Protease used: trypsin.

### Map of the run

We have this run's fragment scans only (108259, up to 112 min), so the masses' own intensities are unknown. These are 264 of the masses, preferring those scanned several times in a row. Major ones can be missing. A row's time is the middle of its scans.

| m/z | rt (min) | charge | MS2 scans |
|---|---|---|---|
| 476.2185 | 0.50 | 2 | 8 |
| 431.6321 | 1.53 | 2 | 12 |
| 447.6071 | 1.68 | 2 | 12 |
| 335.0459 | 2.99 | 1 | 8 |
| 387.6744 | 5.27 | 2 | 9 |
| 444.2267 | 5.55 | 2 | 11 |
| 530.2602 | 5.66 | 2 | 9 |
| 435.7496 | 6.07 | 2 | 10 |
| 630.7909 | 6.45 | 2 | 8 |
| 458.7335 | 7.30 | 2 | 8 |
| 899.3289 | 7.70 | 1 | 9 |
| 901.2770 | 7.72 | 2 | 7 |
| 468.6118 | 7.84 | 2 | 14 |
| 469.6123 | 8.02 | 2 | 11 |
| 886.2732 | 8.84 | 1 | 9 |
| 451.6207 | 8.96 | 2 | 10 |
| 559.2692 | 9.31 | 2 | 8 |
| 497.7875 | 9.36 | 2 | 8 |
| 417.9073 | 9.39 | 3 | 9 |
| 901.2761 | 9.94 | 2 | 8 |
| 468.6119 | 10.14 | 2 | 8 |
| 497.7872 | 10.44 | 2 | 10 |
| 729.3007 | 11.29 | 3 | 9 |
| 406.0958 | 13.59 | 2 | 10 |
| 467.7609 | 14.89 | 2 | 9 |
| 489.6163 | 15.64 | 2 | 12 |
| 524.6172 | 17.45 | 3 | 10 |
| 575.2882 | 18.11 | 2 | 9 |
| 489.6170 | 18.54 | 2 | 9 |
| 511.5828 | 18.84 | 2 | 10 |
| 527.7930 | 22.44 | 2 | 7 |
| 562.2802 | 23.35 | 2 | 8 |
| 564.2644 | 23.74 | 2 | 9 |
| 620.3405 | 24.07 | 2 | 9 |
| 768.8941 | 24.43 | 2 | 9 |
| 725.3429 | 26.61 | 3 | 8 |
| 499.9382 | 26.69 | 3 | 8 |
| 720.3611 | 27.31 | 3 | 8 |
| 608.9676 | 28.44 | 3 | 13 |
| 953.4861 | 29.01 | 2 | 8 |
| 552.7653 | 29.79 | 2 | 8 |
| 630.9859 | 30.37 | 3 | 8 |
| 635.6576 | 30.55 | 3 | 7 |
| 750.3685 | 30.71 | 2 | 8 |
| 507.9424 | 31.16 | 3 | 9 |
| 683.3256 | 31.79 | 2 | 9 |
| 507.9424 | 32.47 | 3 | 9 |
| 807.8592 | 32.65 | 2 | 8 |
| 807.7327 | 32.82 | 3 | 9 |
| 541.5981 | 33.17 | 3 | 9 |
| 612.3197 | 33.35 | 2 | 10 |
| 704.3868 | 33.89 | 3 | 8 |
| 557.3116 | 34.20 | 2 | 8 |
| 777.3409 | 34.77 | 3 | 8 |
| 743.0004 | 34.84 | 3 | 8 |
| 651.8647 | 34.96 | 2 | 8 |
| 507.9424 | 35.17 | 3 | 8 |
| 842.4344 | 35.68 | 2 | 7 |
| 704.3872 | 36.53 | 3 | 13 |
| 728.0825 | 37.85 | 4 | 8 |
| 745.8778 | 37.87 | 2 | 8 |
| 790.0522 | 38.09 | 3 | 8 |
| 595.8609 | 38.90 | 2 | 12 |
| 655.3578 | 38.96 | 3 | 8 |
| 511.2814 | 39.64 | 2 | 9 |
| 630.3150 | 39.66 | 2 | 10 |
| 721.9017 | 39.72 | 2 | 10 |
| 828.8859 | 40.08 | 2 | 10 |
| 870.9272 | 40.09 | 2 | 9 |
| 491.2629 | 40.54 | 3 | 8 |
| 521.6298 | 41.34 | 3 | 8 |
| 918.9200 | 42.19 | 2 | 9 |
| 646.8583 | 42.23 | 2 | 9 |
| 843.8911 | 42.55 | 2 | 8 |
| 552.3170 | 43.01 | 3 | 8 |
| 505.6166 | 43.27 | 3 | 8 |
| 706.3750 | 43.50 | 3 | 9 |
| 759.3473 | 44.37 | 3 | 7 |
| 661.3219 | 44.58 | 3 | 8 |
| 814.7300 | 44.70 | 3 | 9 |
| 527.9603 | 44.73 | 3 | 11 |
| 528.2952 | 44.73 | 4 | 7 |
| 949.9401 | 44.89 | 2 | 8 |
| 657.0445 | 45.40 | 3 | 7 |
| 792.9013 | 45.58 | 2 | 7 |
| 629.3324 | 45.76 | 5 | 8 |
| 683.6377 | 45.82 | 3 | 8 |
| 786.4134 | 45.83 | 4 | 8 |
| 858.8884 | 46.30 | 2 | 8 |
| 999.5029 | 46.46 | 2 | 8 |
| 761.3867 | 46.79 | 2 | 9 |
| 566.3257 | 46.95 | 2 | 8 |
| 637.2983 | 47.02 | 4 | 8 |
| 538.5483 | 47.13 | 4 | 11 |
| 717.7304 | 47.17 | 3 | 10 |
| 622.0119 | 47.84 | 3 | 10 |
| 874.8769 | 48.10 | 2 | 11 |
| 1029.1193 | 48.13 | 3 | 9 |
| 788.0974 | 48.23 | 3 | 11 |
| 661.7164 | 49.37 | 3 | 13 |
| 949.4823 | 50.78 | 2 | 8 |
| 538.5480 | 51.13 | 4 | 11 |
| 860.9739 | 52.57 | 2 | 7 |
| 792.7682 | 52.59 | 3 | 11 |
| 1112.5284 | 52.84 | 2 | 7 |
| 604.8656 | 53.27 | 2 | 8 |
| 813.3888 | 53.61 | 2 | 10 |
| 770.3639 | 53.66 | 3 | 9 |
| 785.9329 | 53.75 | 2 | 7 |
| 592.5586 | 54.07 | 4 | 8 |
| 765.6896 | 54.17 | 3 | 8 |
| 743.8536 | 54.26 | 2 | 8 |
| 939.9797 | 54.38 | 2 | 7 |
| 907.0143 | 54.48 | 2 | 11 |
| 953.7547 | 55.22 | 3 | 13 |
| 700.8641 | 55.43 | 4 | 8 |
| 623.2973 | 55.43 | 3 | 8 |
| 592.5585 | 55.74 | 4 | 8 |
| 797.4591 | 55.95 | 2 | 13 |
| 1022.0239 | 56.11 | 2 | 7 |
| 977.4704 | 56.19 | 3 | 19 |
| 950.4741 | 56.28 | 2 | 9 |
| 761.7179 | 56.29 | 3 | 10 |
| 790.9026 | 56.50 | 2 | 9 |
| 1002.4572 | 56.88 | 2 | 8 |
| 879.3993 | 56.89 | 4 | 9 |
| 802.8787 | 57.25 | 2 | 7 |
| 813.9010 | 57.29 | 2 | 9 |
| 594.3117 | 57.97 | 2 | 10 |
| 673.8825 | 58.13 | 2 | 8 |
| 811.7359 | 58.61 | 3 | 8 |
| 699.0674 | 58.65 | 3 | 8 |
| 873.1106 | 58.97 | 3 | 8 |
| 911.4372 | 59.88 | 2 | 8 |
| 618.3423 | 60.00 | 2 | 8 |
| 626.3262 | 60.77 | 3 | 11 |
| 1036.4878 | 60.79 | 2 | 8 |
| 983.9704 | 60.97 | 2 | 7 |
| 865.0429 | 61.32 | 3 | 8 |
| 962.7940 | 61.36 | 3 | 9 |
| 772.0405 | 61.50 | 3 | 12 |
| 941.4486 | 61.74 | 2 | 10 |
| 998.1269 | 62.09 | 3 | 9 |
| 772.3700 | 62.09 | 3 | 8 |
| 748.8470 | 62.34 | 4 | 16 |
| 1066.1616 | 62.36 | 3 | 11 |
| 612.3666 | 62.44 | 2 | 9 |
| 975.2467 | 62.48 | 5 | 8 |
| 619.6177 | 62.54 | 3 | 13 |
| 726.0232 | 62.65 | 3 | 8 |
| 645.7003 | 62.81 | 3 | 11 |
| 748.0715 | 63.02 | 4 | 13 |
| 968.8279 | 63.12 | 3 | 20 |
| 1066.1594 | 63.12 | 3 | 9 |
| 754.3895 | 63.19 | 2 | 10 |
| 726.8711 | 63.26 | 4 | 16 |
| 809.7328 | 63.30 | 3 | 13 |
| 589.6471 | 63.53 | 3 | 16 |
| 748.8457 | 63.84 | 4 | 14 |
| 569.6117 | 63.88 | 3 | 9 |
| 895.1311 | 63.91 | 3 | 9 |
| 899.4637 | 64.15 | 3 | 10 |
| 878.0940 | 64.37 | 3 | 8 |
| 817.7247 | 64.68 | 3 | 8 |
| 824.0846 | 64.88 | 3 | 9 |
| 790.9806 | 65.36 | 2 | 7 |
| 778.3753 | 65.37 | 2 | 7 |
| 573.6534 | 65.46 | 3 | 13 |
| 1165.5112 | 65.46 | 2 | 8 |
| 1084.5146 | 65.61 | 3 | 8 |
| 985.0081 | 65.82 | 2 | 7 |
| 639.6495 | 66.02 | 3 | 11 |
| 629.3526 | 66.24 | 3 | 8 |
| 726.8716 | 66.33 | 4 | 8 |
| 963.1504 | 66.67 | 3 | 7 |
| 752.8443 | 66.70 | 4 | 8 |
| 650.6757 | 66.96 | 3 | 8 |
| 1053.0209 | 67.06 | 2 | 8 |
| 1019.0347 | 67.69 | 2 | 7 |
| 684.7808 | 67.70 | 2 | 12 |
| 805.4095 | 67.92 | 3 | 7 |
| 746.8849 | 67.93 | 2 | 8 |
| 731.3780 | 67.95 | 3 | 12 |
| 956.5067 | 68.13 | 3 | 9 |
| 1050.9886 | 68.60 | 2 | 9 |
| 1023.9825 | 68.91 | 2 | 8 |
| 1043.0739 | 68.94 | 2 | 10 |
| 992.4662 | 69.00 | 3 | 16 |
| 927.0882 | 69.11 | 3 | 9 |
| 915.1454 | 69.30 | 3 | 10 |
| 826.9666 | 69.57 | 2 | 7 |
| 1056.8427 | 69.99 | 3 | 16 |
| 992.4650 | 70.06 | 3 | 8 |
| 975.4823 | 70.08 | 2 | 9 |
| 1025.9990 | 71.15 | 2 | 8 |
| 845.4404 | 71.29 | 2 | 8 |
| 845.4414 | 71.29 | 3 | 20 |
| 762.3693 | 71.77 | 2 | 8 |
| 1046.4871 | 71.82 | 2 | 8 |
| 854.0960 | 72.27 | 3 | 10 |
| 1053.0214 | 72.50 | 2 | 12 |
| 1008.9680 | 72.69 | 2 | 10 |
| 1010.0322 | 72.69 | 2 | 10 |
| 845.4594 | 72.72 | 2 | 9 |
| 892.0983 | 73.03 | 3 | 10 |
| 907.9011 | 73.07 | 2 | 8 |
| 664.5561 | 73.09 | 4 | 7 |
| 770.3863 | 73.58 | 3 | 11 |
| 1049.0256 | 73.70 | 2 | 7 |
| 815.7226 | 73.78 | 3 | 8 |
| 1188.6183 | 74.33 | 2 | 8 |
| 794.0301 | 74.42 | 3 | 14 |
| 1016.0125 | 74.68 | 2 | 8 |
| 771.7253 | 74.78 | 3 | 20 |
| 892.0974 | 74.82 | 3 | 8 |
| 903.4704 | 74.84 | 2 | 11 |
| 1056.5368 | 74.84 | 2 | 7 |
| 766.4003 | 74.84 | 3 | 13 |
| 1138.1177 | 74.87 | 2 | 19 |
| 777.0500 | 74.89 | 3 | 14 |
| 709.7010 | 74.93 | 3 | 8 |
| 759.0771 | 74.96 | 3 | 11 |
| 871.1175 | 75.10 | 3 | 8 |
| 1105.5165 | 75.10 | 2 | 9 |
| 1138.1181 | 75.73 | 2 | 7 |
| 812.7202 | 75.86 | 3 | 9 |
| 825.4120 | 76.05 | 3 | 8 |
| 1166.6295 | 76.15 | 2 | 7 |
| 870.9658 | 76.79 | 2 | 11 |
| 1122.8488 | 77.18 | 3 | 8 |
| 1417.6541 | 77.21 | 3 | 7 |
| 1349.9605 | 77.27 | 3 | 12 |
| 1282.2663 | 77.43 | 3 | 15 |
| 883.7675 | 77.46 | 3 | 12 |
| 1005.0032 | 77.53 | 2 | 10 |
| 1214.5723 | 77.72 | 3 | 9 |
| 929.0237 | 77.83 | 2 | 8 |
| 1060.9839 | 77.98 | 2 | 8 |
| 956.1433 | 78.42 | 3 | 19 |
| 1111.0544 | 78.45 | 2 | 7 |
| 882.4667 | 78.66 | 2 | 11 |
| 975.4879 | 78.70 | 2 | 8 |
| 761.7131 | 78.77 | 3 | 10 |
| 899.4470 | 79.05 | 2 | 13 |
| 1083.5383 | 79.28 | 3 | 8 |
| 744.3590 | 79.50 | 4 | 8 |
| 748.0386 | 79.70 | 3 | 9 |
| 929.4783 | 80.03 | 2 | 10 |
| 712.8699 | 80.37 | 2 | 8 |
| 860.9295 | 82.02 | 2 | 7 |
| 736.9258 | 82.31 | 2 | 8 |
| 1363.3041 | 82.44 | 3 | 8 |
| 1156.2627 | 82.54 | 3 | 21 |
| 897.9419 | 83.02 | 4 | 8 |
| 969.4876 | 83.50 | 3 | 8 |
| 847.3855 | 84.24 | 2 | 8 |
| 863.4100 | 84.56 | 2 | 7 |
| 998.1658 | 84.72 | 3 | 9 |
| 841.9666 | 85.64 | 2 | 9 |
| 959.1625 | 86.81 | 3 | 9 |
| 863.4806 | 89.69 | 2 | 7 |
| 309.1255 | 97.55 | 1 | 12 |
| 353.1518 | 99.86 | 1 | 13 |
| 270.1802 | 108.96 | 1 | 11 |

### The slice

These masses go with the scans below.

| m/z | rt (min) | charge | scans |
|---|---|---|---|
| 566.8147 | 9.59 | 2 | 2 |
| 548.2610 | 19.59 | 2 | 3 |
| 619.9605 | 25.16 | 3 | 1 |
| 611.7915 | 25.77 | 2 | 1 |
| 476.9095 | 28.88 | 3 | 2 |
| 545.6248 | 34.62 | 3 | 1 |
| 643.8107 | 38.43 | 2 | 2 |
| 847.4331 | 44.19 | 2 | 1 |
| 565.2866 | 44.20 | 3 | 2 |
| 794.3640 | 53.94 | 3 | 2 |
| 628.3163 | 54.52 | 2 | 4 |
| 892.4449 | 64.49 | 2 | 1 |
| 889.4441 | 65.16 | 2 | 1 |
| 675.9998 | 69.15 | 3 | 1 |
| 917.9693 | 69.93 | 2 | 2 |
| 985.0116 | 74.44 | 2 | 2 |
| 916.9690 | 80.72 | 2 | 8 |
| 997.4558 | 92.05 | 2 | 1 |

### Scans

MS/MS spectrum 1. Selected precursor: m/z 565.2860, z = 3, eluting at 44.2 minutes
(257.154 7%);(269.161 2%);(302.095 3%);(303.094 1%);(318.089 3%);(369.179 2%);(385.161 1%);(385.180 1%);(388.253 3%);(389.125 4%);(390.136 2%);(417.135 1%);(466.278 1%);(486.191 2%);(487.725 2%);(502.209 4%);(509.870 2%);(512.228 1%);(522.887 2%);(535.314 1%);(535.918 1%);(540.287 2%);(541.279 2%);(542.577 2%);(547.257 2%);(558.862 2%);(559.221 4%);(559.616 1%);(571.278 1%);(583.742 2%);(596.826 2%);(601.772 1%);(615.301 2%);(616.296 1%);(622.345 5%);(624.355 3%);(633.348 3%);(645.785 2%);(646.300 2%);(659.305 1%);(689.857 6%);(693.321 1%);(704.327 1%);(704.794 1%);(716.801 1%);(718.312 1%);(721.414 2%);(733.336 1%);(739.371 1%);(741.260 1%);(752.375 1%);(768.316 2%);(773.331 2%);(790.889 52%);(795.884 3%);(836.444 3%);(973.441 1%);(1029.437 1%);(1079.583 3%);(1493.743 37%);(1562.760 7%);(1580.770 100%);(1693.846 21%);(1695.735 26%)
Peptide: ISDDAIDKDVSFIQK [very high, 99%]
Assigned peaks: y_3 (388.253), y_4 (535.314), y_5 (622.345), y_6 (721.414), y_7 (836.444), y_9 (1079.583), y_9++ (540.287), y_10++ (596.826), y_12++ (689.857), y_13 (1493.743), y_14 (1580.770), y_14++ (790.889), b_5 (502.209), b_6 (615.301), b_9 (973.441), y_14-H2O (1562.760), b_11-H2O++ (571.278), p-NH3+++ (559.616), p (1693.846), internal DDA (302.095), internal SDD (318.089), internal SDDA (389.125)

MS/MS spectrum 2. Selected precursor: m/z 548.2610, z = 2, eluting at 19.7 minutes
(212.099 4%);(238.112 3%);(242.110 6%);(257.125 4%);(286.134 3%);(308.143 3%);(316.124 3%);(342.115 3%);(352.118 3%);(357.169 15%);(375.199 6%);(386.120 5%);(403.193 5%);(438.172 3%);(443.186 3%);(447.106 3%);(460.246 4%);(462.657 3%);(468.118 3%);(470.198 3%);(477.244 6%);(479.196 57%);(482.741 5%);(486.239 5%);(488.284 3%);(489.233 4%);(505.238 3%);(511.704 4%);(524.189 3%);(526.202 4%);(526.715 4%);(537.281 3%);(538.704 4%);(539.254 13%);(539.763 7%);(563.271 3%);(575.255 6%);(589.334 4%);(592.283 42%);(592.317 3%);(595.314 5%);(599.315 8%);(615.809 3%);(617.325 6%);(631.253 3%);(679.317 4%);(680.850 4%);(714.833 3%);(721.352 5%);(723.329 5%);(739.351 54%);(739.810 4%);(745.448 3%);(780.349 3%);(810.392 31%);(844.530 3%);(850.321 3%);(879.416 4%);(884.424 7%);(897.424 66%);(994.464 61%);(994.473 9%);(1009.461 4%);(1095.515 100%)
Peptide: TPSAFLGSC[+57.0215]R [very high, 99%]
Assigned peaks: y_4 (479.196), y_5 (592.283), y_6 (739.351), y_7 (810.392), y_8 (897.424), y_9 (994.473), b_3 (286.134), b_4 (357.169), b_6 (617.325), y_5-NH3 (575.255), y_6-H2O (721.352), y_8-H2O (879.416), y_9-NH3++ (489.233), b_5-H2O (486.239), b_6-H2O (599.315), a_6 (589.334), p-H2O++ (539.254), p (1095.515), internal PSAF (403.193)

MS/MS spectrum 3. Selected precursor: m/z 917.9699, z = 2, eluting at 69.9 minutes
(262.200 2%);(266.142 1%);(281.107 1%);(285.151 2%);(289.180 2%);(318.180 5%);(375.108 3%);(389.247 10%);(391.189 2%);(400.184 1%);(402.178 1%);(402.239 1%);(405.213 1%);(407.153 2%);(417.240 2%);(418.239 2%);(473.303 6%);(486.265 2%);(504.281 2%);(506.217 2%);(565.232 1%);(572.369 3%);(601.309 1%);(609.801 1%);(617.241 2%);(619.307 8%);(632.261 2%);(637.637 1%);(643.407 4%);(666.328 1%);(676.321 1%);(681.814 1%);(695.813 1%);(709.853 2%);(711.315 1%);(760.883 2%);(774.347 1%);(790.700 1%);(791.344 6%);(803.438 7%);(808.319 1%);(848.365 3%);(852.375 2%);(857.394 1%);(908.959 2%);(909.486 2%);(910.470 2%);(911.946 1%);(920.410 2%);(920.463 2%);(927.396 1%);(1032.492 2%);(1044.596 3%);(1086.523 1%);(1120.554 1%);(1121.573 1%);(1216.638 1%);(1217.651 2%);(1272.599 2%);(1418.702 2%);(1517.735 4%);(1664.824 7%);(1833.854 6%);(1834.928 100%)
Peptide: IGFVSDGDGALC[+57.0215]AVALAAK [very high, 99%]
Assigned peaks: y_3 (289.180), y_5 (473.303), y_6 (572.369), y_7 (643.407), y_8 (803.438), y_11 (1044.596), y_13 (1216.638), y_14++ (666.328), y_15 (1418.702), y_15++ (709.853), y_16 (1517.735), y_17 (1664.824), b_3 (318.180), b_4 (417.240), b_5 (504.281), b_6 (619.307), b_7 (676.321), b_8 (791.344), b_9 (848.365), b_11 (1032.492), b_5-H2O (486.265), b_6-H2O (601.309), p-H2O++ (908.959), p (1834.928), internal GALC[+57.0215] (402.178)

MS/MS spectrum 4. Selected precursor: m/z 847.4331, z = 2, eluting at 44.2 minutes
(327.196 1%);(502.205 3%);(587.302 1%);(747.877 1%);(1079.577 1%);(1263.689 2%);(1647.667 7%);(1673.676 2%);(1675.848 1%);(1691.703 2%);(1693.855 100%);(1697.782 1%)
Peptide: ISDDAIDKDVSFIQK [low, 60%] or something else [low, 40%]
Assigned peaks: y_9 (1079.577), y_11 (1263.689), b_5 (502.205), p (1693.855)

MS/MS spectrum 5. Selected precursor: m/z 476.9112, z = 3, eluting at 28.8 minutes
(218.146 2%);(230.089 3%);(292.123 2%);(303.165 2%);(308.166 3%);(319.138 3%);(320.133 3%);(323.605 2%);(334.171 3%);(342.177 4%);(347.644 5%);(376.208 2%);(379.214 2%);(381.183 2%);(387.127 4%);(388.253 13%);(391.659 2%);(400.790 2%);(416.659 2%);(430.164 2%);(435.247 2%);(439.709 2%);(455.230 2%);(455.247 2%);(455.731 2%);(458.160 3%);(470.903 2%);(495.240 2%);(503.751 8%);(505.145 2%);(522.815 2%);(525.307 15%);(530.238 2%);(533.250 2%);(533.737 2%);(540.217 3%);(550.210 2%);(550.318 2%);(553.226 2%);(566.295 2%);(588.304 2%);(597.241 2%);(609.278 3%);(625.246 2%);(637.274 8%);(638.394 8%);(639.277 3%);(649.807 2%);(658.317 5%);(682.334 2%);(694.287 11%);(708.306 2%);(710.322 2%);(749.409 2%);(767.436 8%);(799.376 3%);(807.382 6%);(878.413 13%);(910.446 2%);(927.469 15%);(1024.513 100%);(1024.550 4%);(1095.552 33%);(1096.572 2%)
Peptide: IGYAPC[+57.0215]ELHGIAK [very high, 99%]
Assigned peaks: y_2 (218.146), y_4 (388.253), y_5 (525.307), y_6 (638.394), y_7 (767.436), y_8 (927.469), y_9 (1024.513), y_10 (1095.552), y_12++ (658.317), b_3 (334.171), y_7-H2O (749.409), y_8-NH3 (910.446), y_8-H2O++ (455.230), y_8-NH3++ (455.731), y_9-H2O++ (503.751), y_12-NH3++ (649.807), p-H2O+++ (470.903), internal PC[+57.0215]E (387.127), internal C[+57.0215]ELH (540.217), internal PC[+57.0215]ELH (637.274), internal PC[+57.0215]ELHG (694.287)

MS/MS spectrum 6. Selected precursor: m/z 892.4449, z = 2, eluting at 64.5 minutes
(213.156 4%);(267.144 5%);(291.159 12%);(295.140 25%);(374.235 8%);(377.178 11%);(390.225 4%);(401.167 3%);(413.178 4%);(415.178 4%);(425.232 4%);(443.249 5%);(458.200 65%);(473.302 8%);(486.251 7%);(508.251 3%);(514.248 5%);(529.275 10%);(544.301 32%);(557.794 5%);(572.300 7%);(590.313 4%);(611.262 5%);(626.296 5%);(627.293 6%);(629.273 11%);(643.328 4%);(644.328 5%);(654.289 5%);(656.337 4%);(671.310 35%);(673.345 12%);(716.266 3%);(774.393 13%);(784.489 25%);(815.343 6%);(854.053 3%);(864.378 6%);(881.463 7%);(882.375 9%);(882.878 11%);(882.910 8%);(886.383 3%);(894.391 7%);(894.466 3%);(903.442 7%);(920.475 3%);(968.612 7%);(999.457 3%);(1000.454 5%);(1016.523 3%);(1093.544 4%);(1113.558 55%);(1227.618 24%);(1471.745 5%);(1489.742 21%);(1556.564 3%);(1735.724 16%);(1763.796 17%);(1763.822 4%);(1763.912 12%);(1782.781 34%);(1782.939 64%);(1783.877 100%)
Peptide: FFYVNPLETEPGVSGK [very high, 99%]
Assigned peaks: y_3 (291.159), y_4 (390.225), y_6 (544.301), y_7 (673.345), y_8 (774.393), y_9 (903.442), y_10 (1016.523), y_11 (1113.558), y_12 (1227.618), y_14 (1489.742), b_2 (295.140), b_3 (458.200), b_5 (671.310), b_7 (881.463), y_7-NH3 (656.337), y_14-H2O (1471.745), b_5-NH3 (654.289), b_9-H2O (1093.544), a_2 (267.144), p (1783.877), internal YVN (377.178)

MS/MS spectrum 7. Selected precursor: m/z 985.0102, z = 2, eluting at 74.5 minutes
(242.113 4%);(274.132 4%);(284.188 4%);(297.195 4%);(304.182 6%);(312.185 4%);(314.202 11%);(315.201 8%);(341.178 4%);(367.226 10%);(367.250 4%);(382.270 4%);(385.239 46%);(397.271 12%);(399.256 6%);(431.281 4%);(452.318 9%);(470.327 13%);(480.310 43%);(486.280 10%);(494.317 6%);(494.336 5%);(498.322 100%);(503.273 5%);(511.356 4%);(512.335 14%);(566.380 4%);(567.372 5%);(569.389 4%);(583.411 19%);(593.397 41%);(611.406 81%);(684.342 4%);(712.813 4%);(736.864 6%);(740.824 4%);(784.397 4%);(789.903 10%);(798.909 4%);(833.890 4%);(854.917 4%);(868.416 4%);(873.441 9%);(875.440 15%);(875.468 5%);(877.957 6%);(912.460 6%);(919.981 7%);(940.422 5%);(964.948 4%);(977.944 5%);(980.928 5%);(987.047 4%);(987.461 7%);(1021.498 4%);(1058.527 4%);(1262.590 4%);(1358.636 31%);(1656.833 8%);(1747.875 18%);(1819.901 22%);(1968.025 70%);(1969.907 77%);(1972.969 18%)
Peptide: TIVALLPDTGDRYYSTAL [moderate, 75%] or something else [very low, 25%]
Assigned peaks: y_3 (304.182), y_7 (873.441), y_12 (1358.636), y_16++ (877.957), b_3 (314.202), b_4 (385.239), b_5 (498.322), b_6 (611.406), b_14++ (789.903), y_14-NH3++ (784.397), b_4-H2O (367.226), b_5-H2O (480.310), b_6-H2O (593.397), b_16-NH3++ (875.440), b_17-H2O (1819.901), a_5 (470.327), a_6 (583.411)

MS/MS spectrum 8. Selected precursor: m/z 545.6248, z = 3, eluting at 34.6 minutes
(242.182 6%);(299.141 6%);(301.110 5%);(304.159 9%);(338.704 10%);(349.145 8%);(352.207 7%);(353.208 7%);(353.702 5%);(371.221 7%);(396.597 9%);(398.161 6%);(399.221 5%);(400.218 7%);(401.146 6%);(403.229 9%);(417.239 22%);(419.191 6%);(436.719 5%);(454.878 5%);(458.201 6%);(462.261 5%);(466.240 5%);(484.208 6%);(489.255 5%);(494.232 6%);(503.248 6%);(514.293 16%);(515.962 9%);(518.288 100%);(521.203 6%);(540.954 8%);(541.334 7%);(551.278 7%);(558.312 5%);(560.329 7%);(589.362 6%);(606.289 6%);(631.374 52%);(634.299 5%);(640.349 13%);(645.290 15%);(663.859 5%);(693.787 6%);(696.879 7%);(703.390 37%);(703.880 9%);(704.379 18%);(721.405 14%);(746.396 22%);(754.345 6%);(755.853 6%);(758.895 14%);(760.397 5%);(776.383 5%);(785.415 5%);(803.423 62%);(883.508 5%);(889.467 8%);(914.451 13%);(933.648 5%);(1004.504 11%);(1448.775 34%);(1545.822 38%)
Peptide: LKEIGYQGDITIER [very high, 99%]
Assigned peaks: y_2 (304.159), y_3 (417.239), y_4 (518.288), y_5 (631.374), y_6 (746.396), y_7 (803.423), y_8++ (466.240), b_2 (242.182), b_3 (371.221), b_5 (541.334), b_6 (704.379), b_8 (889.467), b_9 (1004.504), y_3-NH3 (400.218), y_7-H2O (785.415), y_8-NH3 (914.451), b_3-H2O (353.208), b_8-NH3++ (436.719), b_9-NH3++ (494.232), internal QGD (301.110), internal GYQ (349.145)

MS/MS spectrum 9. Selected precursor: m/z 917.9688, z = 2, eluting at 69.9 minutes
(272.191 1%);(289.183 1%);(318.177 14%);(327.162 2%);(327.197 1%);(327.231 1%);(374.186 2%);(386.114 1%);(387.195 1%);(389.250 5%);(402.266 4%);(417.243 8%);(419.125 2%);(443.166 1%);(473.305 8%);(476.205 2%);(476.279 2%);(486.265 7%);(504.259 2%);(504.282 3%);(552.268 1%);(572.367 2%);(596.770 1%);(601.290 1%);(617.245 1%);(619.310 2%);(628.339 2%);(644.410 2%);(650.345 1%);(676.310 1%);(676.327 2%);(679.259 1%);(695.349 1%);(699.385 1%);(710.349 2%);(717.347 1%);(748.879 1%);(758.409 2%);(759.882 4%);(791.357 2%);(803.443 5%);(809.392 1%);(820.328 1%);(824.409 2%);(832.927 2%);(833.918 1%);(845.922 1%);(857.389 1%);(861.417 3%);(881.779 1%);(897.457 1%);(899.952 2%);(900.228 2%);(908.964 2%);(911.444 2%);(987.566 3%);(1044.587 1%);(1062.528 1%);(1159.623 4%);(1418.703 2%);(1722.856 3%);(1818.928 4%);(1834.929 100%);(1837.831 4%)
The same precursor as scan 3 and at about the same time. The peaks in common include that scan's b_7, b_8, y_3, y_5, y_6, y_8, y_11 and y_15.
Peptide: IGFVSDGDGALC[+57.0215]AVALAAK [very high, 99%]
Assigned peaks: y_3 (289.183), y_4 (402.266), y_5 (473.305), y_6 (572.367), y_8 (803.443), y_10 (987.566), y_11 (1044.587), y_12 (1159.623), y_15 (1418.703), y_17++ (832.927), y_18++ (861.417), b_3 (318.177), b_4 (417.243), b_5 (504.282), b_6 (619.310), b_7 (676.327), b_8 (791.357), y_17-NH3++ (824.409), b_5-H2O (486.265), b_6-H2O (601.290), p-H2O++ (908.964), p (1834.929)

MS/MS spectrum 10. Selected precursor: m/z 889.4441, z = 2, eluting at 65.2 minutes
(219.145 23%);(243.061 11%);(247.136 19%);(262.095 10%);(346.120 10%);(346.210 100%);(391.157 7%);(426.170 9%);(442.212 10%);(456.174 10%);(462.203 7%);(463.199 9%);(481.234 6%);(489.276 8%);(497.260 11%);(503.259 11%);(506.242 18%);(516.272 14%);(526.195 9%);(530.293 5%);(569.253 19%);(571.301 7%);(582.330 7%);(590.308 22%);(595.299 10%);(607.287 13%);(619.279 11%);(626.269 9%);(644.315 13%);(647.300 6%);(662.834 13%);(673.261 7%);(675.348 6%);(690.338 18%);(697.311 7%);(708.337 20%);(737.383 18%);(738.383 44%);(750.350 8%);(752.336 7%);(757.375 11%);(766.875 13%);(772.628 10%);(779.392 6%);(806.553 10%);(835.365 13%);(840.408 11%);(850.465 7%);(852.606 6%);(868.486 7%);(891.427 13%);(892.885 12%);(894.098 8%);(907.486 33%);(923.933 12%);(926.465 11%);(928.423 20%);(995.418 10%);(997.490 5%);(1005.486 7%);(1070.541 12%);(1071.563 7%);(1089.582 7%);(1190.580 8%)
Peptide: VFVC[+57.0215]TTYGLFTDGVAK [very high, 99%]
Assigned peaks: y_6 (590.308), y_7 (737.383), y_8 (850.465), y_9 (907.486), y_10 (1070.541), b_3 (346.210), b_4 (506.242), b_5 (607.287), b_6 (708.337), b_8 (928.423), y_14-H2O++ (757.375), a_2 (219.145), internal VC[+57.0215]TT (462.203), internal C[+57.0215]TTY (526.195)

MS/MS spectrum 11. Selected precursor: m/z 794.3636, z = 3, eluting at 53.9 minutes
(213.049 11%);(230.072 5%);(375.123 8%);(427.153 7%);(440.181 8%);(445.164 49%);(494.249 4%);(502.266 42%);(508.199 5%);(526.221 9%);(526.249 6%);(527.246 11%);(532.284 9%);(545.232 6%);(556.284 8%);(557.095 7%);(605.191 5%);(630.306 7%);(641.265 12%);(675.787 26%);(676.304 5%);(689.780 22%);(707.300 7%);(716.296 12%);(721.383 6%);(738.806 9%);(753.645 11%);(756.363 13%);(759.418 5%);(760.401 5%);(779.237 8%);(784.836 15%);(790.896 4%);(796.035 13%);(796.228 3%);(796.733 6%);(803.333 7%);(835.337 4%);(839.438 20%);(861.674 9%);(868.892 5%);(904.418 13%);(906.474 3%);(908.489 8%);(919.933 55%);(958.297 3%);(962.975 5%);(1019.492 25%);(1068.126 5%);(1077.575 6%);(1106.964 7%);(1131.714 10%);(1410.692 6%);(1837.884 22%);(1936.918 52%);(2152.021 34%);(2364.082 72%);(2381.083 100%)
Peptide: DNNTVC[+57.0215]PHPDDIPFLNQQTR [high, 90%]
Assigned peaks: y_4 (532.284), y_6 (759.418), y_7 (906.474), y_8++ (502.266), y_13++ (790.896), y_15 (1837.884), y_16 (1936.918), y_17++ (1019.492), y_18 (2152.021), b_4 (445.164), b_12++ (689.780), b_2-NH3 (213.049), b_4-H2O (427.153), b_5-H2O (526.221), b_14-NH3++ (803.333), p (2381.083)

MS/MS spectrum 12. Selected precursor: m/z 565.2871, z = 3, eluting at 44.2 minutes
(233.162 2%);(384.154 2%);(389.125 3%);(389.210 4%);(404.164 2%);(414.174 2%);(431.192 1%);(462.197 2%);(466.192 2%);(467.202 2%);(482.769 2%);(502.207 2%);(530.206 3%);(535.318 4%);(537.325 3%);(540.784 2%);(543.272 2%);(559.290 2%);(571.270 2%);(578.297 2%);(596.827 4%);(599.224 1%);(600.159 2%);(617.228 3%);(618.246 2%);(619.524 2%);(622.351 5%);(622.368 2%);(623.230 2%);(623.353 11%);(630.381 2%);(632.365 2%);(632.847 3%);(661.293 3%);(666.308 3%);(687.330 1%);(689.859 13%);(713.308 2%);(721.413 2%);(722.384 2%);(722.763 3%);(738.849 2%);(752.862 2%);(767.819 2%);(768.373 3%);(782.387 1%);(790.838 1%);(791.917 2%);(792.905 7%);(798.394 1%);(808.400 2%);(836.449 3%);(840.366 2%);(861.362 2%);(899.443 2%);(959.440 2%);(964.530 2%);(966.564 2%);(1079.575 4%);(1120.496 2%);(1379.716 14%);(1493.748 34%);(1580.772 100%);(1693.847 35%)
Same precursor as scan 1 and at about the same time. Shared peaks include that scan's y_5, y_6, y_7, y_9, y_10++, y_12++, y_13 and y_14.
Peptide: ISDDAIDKDVSFIQK [very high, 99%]
Assigned peaks: y_4 (535.318), y_5 (622.351), y_6 (721.413), y_7 (836.449), y_8 (964.530), y_8++ (482.769), y_9 (1079.575), y_10++ (596.827), y_12++ (689.859), y_13 (1493.748), y_14 (1580.772), b_5 (502.207), y_11-H2O++ (623.353), y_13-NH3++ (738.849), y_14-NH3++ (782.387), b_11-H2O++ (571.270), p-H2O+++ (559.290), p (1693.847), internal SDDA (389.125)

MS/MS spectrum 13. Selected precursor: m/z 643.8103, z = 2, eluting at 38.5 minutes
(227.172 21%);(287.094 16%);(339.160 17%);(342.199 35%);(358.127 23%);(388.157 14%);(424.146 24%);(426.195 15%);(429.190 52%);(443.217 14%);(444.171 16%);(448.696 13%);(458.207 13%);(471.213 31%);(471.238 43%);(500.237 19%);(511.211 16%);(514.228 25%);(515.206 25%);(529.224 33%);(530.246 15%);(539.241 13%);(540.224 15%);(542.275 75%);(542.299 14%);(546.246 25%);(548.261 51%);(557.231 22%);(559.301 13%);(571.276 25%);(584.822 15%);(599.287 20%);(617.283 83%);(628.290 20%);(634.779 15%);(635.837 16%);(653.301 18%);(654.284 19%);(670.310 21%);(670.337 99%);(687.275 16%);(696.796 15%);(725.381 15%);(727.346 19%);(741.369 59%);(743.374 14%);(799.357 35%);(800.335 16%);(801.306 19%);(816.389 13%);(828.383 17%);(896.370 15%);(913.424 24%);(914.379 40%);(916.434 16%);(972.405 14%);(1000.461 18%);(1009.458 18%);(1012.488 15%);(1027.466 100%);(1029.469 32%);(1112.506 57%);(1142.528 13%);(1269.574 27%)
Peptide: LLDEAQAGDNIGA [very high, 99%]
Assigned peaks: y_6 (546.246), y_7 (617.283), y_9 (816.389), b_2 (227.172), b_3 (342.199), b_4 (471.238), b_5 (542.275), b_6 (670.337), b_7 (741.369), b_9 (913.424), b_10 (1027.466), y_5-H2O (471.213), y_6-NH3 (529.224), y_7-H2O (599.287), y_8-H2O (727.346), y_9-NH3 (799.357), b_6-NH3 (653.301), b_10-H2O (1009.458), internal GDN (287.094), internal DEAQ (444.171)

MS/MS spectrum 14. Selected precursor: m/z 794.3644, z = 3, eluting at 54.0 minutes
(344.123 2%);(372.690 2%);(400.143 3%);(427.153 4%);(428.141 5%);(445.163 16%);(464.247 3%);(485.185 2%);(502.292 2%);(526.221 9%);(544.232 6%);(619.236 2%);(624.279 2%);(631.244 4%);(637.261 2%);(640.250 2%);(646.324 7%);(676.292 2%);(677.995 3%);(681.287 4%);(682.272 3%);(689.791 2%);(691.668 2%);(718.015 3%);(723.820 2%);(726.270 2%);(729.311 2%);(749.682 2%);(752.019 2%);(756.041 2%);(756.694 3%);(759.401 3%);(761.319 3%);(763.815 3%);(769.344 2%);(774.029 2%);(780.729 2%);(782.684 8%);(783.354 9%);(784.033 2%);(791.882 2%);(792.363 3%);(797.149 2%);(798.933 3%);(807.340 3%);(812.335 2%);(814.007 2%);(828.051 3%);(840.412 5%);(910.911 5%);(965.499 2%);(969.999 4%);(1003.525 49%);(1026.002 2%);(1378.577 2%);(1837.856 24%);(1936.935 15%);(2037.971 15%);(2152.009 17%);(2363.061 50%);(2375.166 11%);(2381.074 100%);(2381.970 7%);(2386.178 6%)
Same precursor as scan 11 and at about the same time. Shared peaks include that scan's b_4, b_12++, y_6, y_15, y_16 and y_18.
Peptide: DNNTVC[+57.0215]PHPDDIPFLNQQTR [high, 90%]
Assigned peaks: y_5 (646.324), y_6 (759.401), y_8 (1003.525), y_15 (1837.856), y_16 (1936.935), y_17 (2037.971), y_18 (2152.009), b_3 (344.123), b_4 (445.163), b_5 (544.232), b_12 (1378.577), b_12++ (689.791), y_15-NH3++ (910.911), b_4-H2O (427.153), b_4-NH3 (428.141), b_5-H2O (526.221), b_12-NH3++ (681.287), b_13-H2O++ (729.311), p (2381.074)

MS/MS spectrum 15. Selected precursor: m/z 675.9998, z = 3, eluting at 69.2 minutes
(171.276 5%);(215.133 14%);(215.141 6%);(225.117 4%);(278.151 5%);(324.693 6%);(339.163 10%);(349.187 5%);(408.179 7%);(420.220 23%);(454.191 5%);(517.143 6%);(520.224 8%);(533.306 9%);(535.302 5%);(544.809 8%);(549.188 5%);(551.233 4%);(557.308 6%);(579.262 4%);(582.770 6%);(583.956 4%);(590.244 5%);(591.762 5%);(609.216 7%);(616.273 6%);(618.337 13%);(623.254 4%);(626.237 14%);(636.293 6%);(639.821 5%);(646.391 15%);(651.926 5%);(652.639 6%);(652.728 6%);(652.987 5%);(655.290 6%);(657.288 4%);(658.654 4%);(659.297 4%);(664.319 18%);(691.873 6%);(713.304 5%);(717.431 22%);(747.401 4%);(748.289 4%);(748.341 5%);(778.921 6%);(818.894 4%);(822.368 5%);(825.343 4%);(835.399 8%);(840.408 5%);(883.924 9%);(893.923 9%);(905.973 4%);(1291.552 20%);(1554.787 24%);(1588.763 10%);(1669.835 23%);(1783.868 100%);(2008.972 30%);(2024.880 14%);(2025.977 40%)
Peptide: EINDGDFFKNEALLAAMK [very high, 99%]
Assigned peaks: y_2 (278.151), y_3 (349.187), y_4 (420.220), y_5 (533.306), y_6 (646.391), y_7 (717.431), y_10++ (544.809), y_11++ (618.337), y_12++ (691.873), y_14 (1554.787), y_15 (1669.835), y_15++ (835.399), y_16 (1783.868), b_11++ (655.290), y_16-NH3++ (883.924), b_3-H2O (339.163), b_4-H2O (454.191), b_6-H2O (626.237), b_11-H2O (1291.552), b_14-H2O (1588.763), a_2 (215.141), p (2025.977)

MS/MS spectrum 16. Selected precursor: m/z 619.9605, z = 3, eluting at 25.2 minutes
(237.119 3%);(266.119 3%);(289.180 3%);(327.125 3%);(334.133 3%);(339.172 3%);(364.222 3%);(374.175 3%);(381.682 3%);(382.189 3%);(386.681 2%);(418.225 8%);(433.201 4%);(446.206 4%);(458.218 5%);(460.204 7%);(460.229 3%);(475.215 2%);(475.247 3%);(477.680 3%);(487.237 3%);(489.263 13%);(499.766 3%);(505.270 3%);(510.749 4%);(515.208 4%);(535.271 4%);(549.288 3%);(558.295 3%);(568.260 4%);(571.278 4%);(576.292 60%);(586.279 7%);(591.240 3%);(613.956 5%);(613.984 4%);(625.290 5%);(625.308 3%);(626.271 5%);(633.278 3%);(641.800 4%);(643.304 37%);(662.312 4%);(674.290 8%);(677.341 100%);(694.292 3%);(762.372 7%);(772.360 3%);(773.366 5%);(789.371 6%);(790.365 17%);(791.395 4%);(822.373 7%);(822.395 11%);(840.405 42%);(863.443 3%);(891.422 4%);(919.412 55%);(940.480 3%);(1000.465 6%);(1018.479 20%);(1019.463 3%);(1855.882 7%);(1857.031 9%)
Peptide: KAEEQGFEVYTSAEAAK [very high, 99%]
Assigned peaks: y_3 (289.180), y_4 (418.225), y_5 (489.263), y_6 (576.292), y_7 (677.341), y_7++ (339.172), y_8 (840.405), b_4 (458.218), b_5 (586.279), b_6 (643.304), b_7 (790.365), b_8 (919.412), b_8++ (460.204), b_9 (1018.479), b_11++ (641.800), y_6-H2O (558.295), y_8-H2O (822.395), b_5-H2O (568.260), b_6-H2O (625.290), b_6-NH3 (626.271), b_7-H2O (772.360), b_7-H2O++ (386.681), b_9-H2O (1000.465), b_11-NH3++ (633.278), a_7 (762.372), p-H2O+++ (613.956)

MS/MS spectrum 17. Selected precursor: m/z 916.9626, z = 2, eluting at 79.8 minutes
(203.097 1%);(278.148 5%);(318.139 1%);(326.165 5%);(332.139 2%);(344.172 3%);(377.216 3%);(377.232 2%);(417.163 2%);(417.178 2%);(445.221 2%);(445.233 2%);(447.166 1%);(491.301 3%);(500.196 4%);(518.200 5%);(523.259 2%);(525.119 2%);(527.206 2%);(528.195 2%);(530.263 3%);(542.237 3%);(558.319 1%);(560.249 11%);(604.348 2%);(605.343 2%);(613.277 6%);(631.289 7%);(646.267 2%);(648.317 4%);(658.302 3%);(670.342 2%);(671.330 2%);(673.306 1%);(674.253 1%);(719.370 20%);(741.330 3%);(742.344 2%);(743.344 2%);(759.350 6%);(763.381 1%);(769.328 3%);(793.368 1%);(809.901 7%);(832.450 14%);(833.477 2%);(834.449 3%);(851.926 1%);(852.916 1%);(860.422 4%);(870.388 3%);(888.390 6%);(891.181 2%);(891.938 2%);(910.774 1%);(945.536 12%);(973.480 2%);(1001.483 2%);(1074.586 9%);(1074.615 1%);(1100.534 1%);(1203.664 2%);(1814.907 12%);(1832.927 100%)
Peptide: ITETDAQELIDNIVMK [very high, 99%]
Assigned peaks: y_2 (278.148), y_3 (377.216), y_5 (604.348), y_6 (719.370), y_7 (832.450), y_8 (945.536), y_9 (1074.586), y_14++ (809.901), y_15++ (860.422), b_4 (445.233), b_5 (560.249), b_6 (631.289), b_7 (759.350), b_8 (888.390), b_9 (1001.483), y_15-NH3++ (851.926), b_3-H2O (326.165), b_5-H2O (542.237), b_6-H2O (613.277), b_7-H2O (741.330), b_8-H2O (870.388), a_9 (973.480), p (1832.927)

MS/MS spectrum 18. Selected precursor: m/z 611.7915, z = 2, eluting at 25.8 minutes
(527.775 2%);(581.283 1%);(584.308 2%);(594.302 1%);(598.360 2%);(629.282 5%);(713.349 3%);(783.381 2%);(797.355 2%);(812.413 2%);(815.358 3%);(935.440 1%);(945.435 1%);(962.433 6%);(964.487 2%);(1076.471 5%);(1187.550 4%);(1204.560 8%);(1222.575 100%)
Peptide: EEVRDWFNK [very high, 99%]
Assigned peaks: y_4 (594.302), y_7 (964.487), b_5 (629.282), b_6 (815.358), b_7 (962.433), b_8 (1076.471), b_6-H2O (797.355), p (1222.575)

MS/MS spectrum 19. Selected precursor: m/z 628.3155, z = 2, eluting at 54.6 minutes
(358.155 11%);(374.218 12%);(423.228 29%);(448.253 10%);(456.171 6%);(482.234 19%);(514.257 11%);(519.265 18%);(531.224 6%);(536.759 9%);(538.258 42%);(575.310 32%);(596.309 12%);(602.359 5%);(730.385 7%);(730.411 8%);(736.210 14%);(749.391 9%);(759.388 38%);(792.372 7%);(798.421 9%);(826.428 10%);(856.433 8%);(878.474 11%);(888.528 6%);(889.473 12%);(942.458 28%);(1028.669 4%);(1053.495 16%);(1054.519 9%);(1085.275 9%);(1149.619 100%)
Peptide: ALESGFIDTFR [moderate, 80%] or something else [very low, 20%]
Assigned peaks: y_3 (423.228), y_4 (538.258), y_6 (798.421), y_8 (942.458), y_9-H2O (1053.495)

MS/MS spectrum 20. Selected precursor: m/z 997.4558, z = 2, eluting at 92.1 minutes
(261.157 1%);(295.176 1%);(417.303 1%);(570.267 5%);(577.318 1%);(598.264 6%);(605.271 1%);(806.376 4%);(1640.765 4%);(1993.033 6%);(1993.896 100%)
Peptide: C[+39.9949]PLPFLSC[+57.0215]MVDDC[+57.0215]LKR [low, 40%] or something else [low, 60%]
Assigned peaks: y_6 (806.376), y_13 (1640.765), b_5 (598.264), p (1993.896)

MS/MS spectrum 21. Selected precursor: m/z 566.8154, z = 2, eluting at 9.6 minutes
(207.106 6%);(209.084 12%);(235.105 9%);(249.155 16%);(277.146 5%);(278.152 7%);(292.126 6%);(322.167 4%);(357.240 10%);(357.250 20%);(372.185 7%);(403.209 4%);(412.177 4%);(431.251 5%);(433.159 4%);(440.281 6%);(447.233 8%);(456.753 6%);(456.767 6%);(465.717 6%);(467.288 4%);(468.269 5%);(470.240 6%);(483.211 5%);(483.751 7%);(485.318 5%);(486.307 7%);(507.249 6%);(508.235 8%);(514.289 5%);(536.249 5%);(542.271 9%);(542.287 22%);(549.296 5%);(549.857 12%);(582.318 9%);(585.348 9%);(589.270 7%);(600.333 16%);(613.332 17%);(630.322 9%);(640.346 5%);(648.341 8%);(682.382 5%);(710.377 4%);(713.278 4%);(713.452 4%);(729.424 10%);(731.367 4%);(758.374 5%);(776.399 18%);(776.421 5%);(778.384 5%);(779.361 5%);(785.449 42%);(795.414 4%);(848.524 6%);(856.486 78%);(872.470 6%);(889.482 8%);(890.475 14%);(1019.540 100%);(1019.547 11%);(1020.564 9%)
Peptide: IYAGKDQLPK [very high, 99%]
Assigned peaks: y_3 (357.250), y_5 (600.333), y_7 (785.449), y_8 (856.486), y_9 (1019.547), b_6 (648.341), b_7 (776.399), b_8 (889.482), y_5-H2O (582.318), b_6-H2O (630.322), b_7-H2O (758.374), a_2 (249.155), internal KDQ (372.185)

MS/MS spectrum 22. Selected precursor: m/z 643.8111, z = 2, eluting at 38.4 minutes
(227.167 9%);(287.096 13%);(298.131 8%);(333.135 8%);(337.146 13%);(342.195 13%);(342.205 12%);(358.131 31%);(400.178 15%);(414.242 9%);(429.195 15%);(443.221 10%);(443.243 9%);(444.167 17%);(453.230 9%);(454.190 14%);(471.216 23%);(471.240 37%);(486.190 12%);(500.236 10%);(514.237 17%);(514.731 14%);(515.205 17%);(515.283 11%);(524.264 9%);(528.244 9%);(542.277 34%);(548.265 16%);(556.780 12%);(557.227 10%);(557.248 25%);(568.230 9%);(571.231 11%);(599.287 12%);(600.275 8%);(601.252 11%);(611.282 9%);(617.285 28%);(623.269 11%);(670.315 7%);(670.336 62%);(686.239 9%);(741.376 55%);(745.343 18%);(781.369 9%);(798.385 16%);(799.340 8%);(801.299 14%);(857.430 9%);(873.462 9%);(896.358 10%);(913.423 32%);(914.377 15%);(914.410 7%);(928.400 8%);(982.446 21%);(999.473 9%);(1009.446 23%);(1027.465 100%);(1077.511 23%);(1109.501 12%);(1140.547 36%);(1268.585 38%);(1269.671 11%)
Same precursor as scan 13 and at about the same time. Shared peaks include that scan's b_3, b_4, b_5, b_6, b_7, b_9, b_10 and y_7.
Peptide: LLDEAQAGDNIGA [very high, 99%]
Assigned peaks: y_7 (617.285), y_8 (745.343), b_3 (342.205), b_4 (471.240), b_5 (542.277), b_6 (670.336), b_7 (741.376), b_8 (798.385), b_9 (913.423), b_10 (1027.465), b_11 (1140.547), y_5-H2O (471.216), y_6-H2O (528.244), y_10-NH3 (928.400), b_4-H2O (453.230), b_5-H2O (524.264), b_8-NH3 (781.369), b_10-H2O (1009.446), a_10 (999.473), internal GDN (287.096), internal AGDN (358.131), internal EAQA (400.178), internal LDEA (429.195), internal DEAQ (444.167)

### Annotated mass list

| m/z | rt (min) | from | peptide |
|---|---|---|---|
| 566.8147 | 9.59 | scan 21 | IYAGKDQLPK |
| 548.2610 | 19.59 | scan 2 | TPSAFLGSC[+57.0215]R |
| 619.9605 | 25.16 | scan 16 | KAEEQGFEVYTSAEAAK |
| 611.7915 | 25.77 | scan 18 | EEVRDWFNK |
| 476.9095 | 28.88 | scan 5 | IGYAPC[+57.0215]ELHGIAK |
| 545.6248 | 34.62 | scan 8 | LKEIGYQGDITIER |
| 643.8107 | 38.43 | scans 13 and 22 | LLDEAQAGDNIGA |
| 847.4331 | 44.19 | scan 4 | ISDDAIDKDVSFIQK (uncertain) |
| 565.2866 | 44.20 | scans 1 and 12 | ISDDAIDKDVSFIQK |
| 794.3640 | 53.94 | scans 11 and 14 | DNNTVC[+57.0215]PHPDDIPFLNQQTR |
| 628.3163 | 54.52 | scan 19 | ALESGFIDTFR (uncertain) |
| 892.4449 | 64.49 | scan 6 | FFYVNPLETEPGVSGK |
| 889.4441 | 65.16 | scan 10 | VFVC[+57.0215]TTYGLFTDGVAK |
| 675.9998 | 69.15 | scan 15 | EINDGDFFKNEALLAAMK |
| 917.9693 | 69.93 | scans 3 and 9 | IGFVSDGDGALC[+57.0215]AVALAAK |
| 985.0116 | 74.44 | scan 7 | TIVALLPDTGDRYYSTAL (uncertain) |
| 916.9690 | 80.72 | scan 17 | ITETDAQELIDNIVMK |
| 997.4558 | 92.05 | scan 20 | C[+39.9949]PLPFLSC[+57.0215]MVDDC[+57.0215]LKR (only a guess) |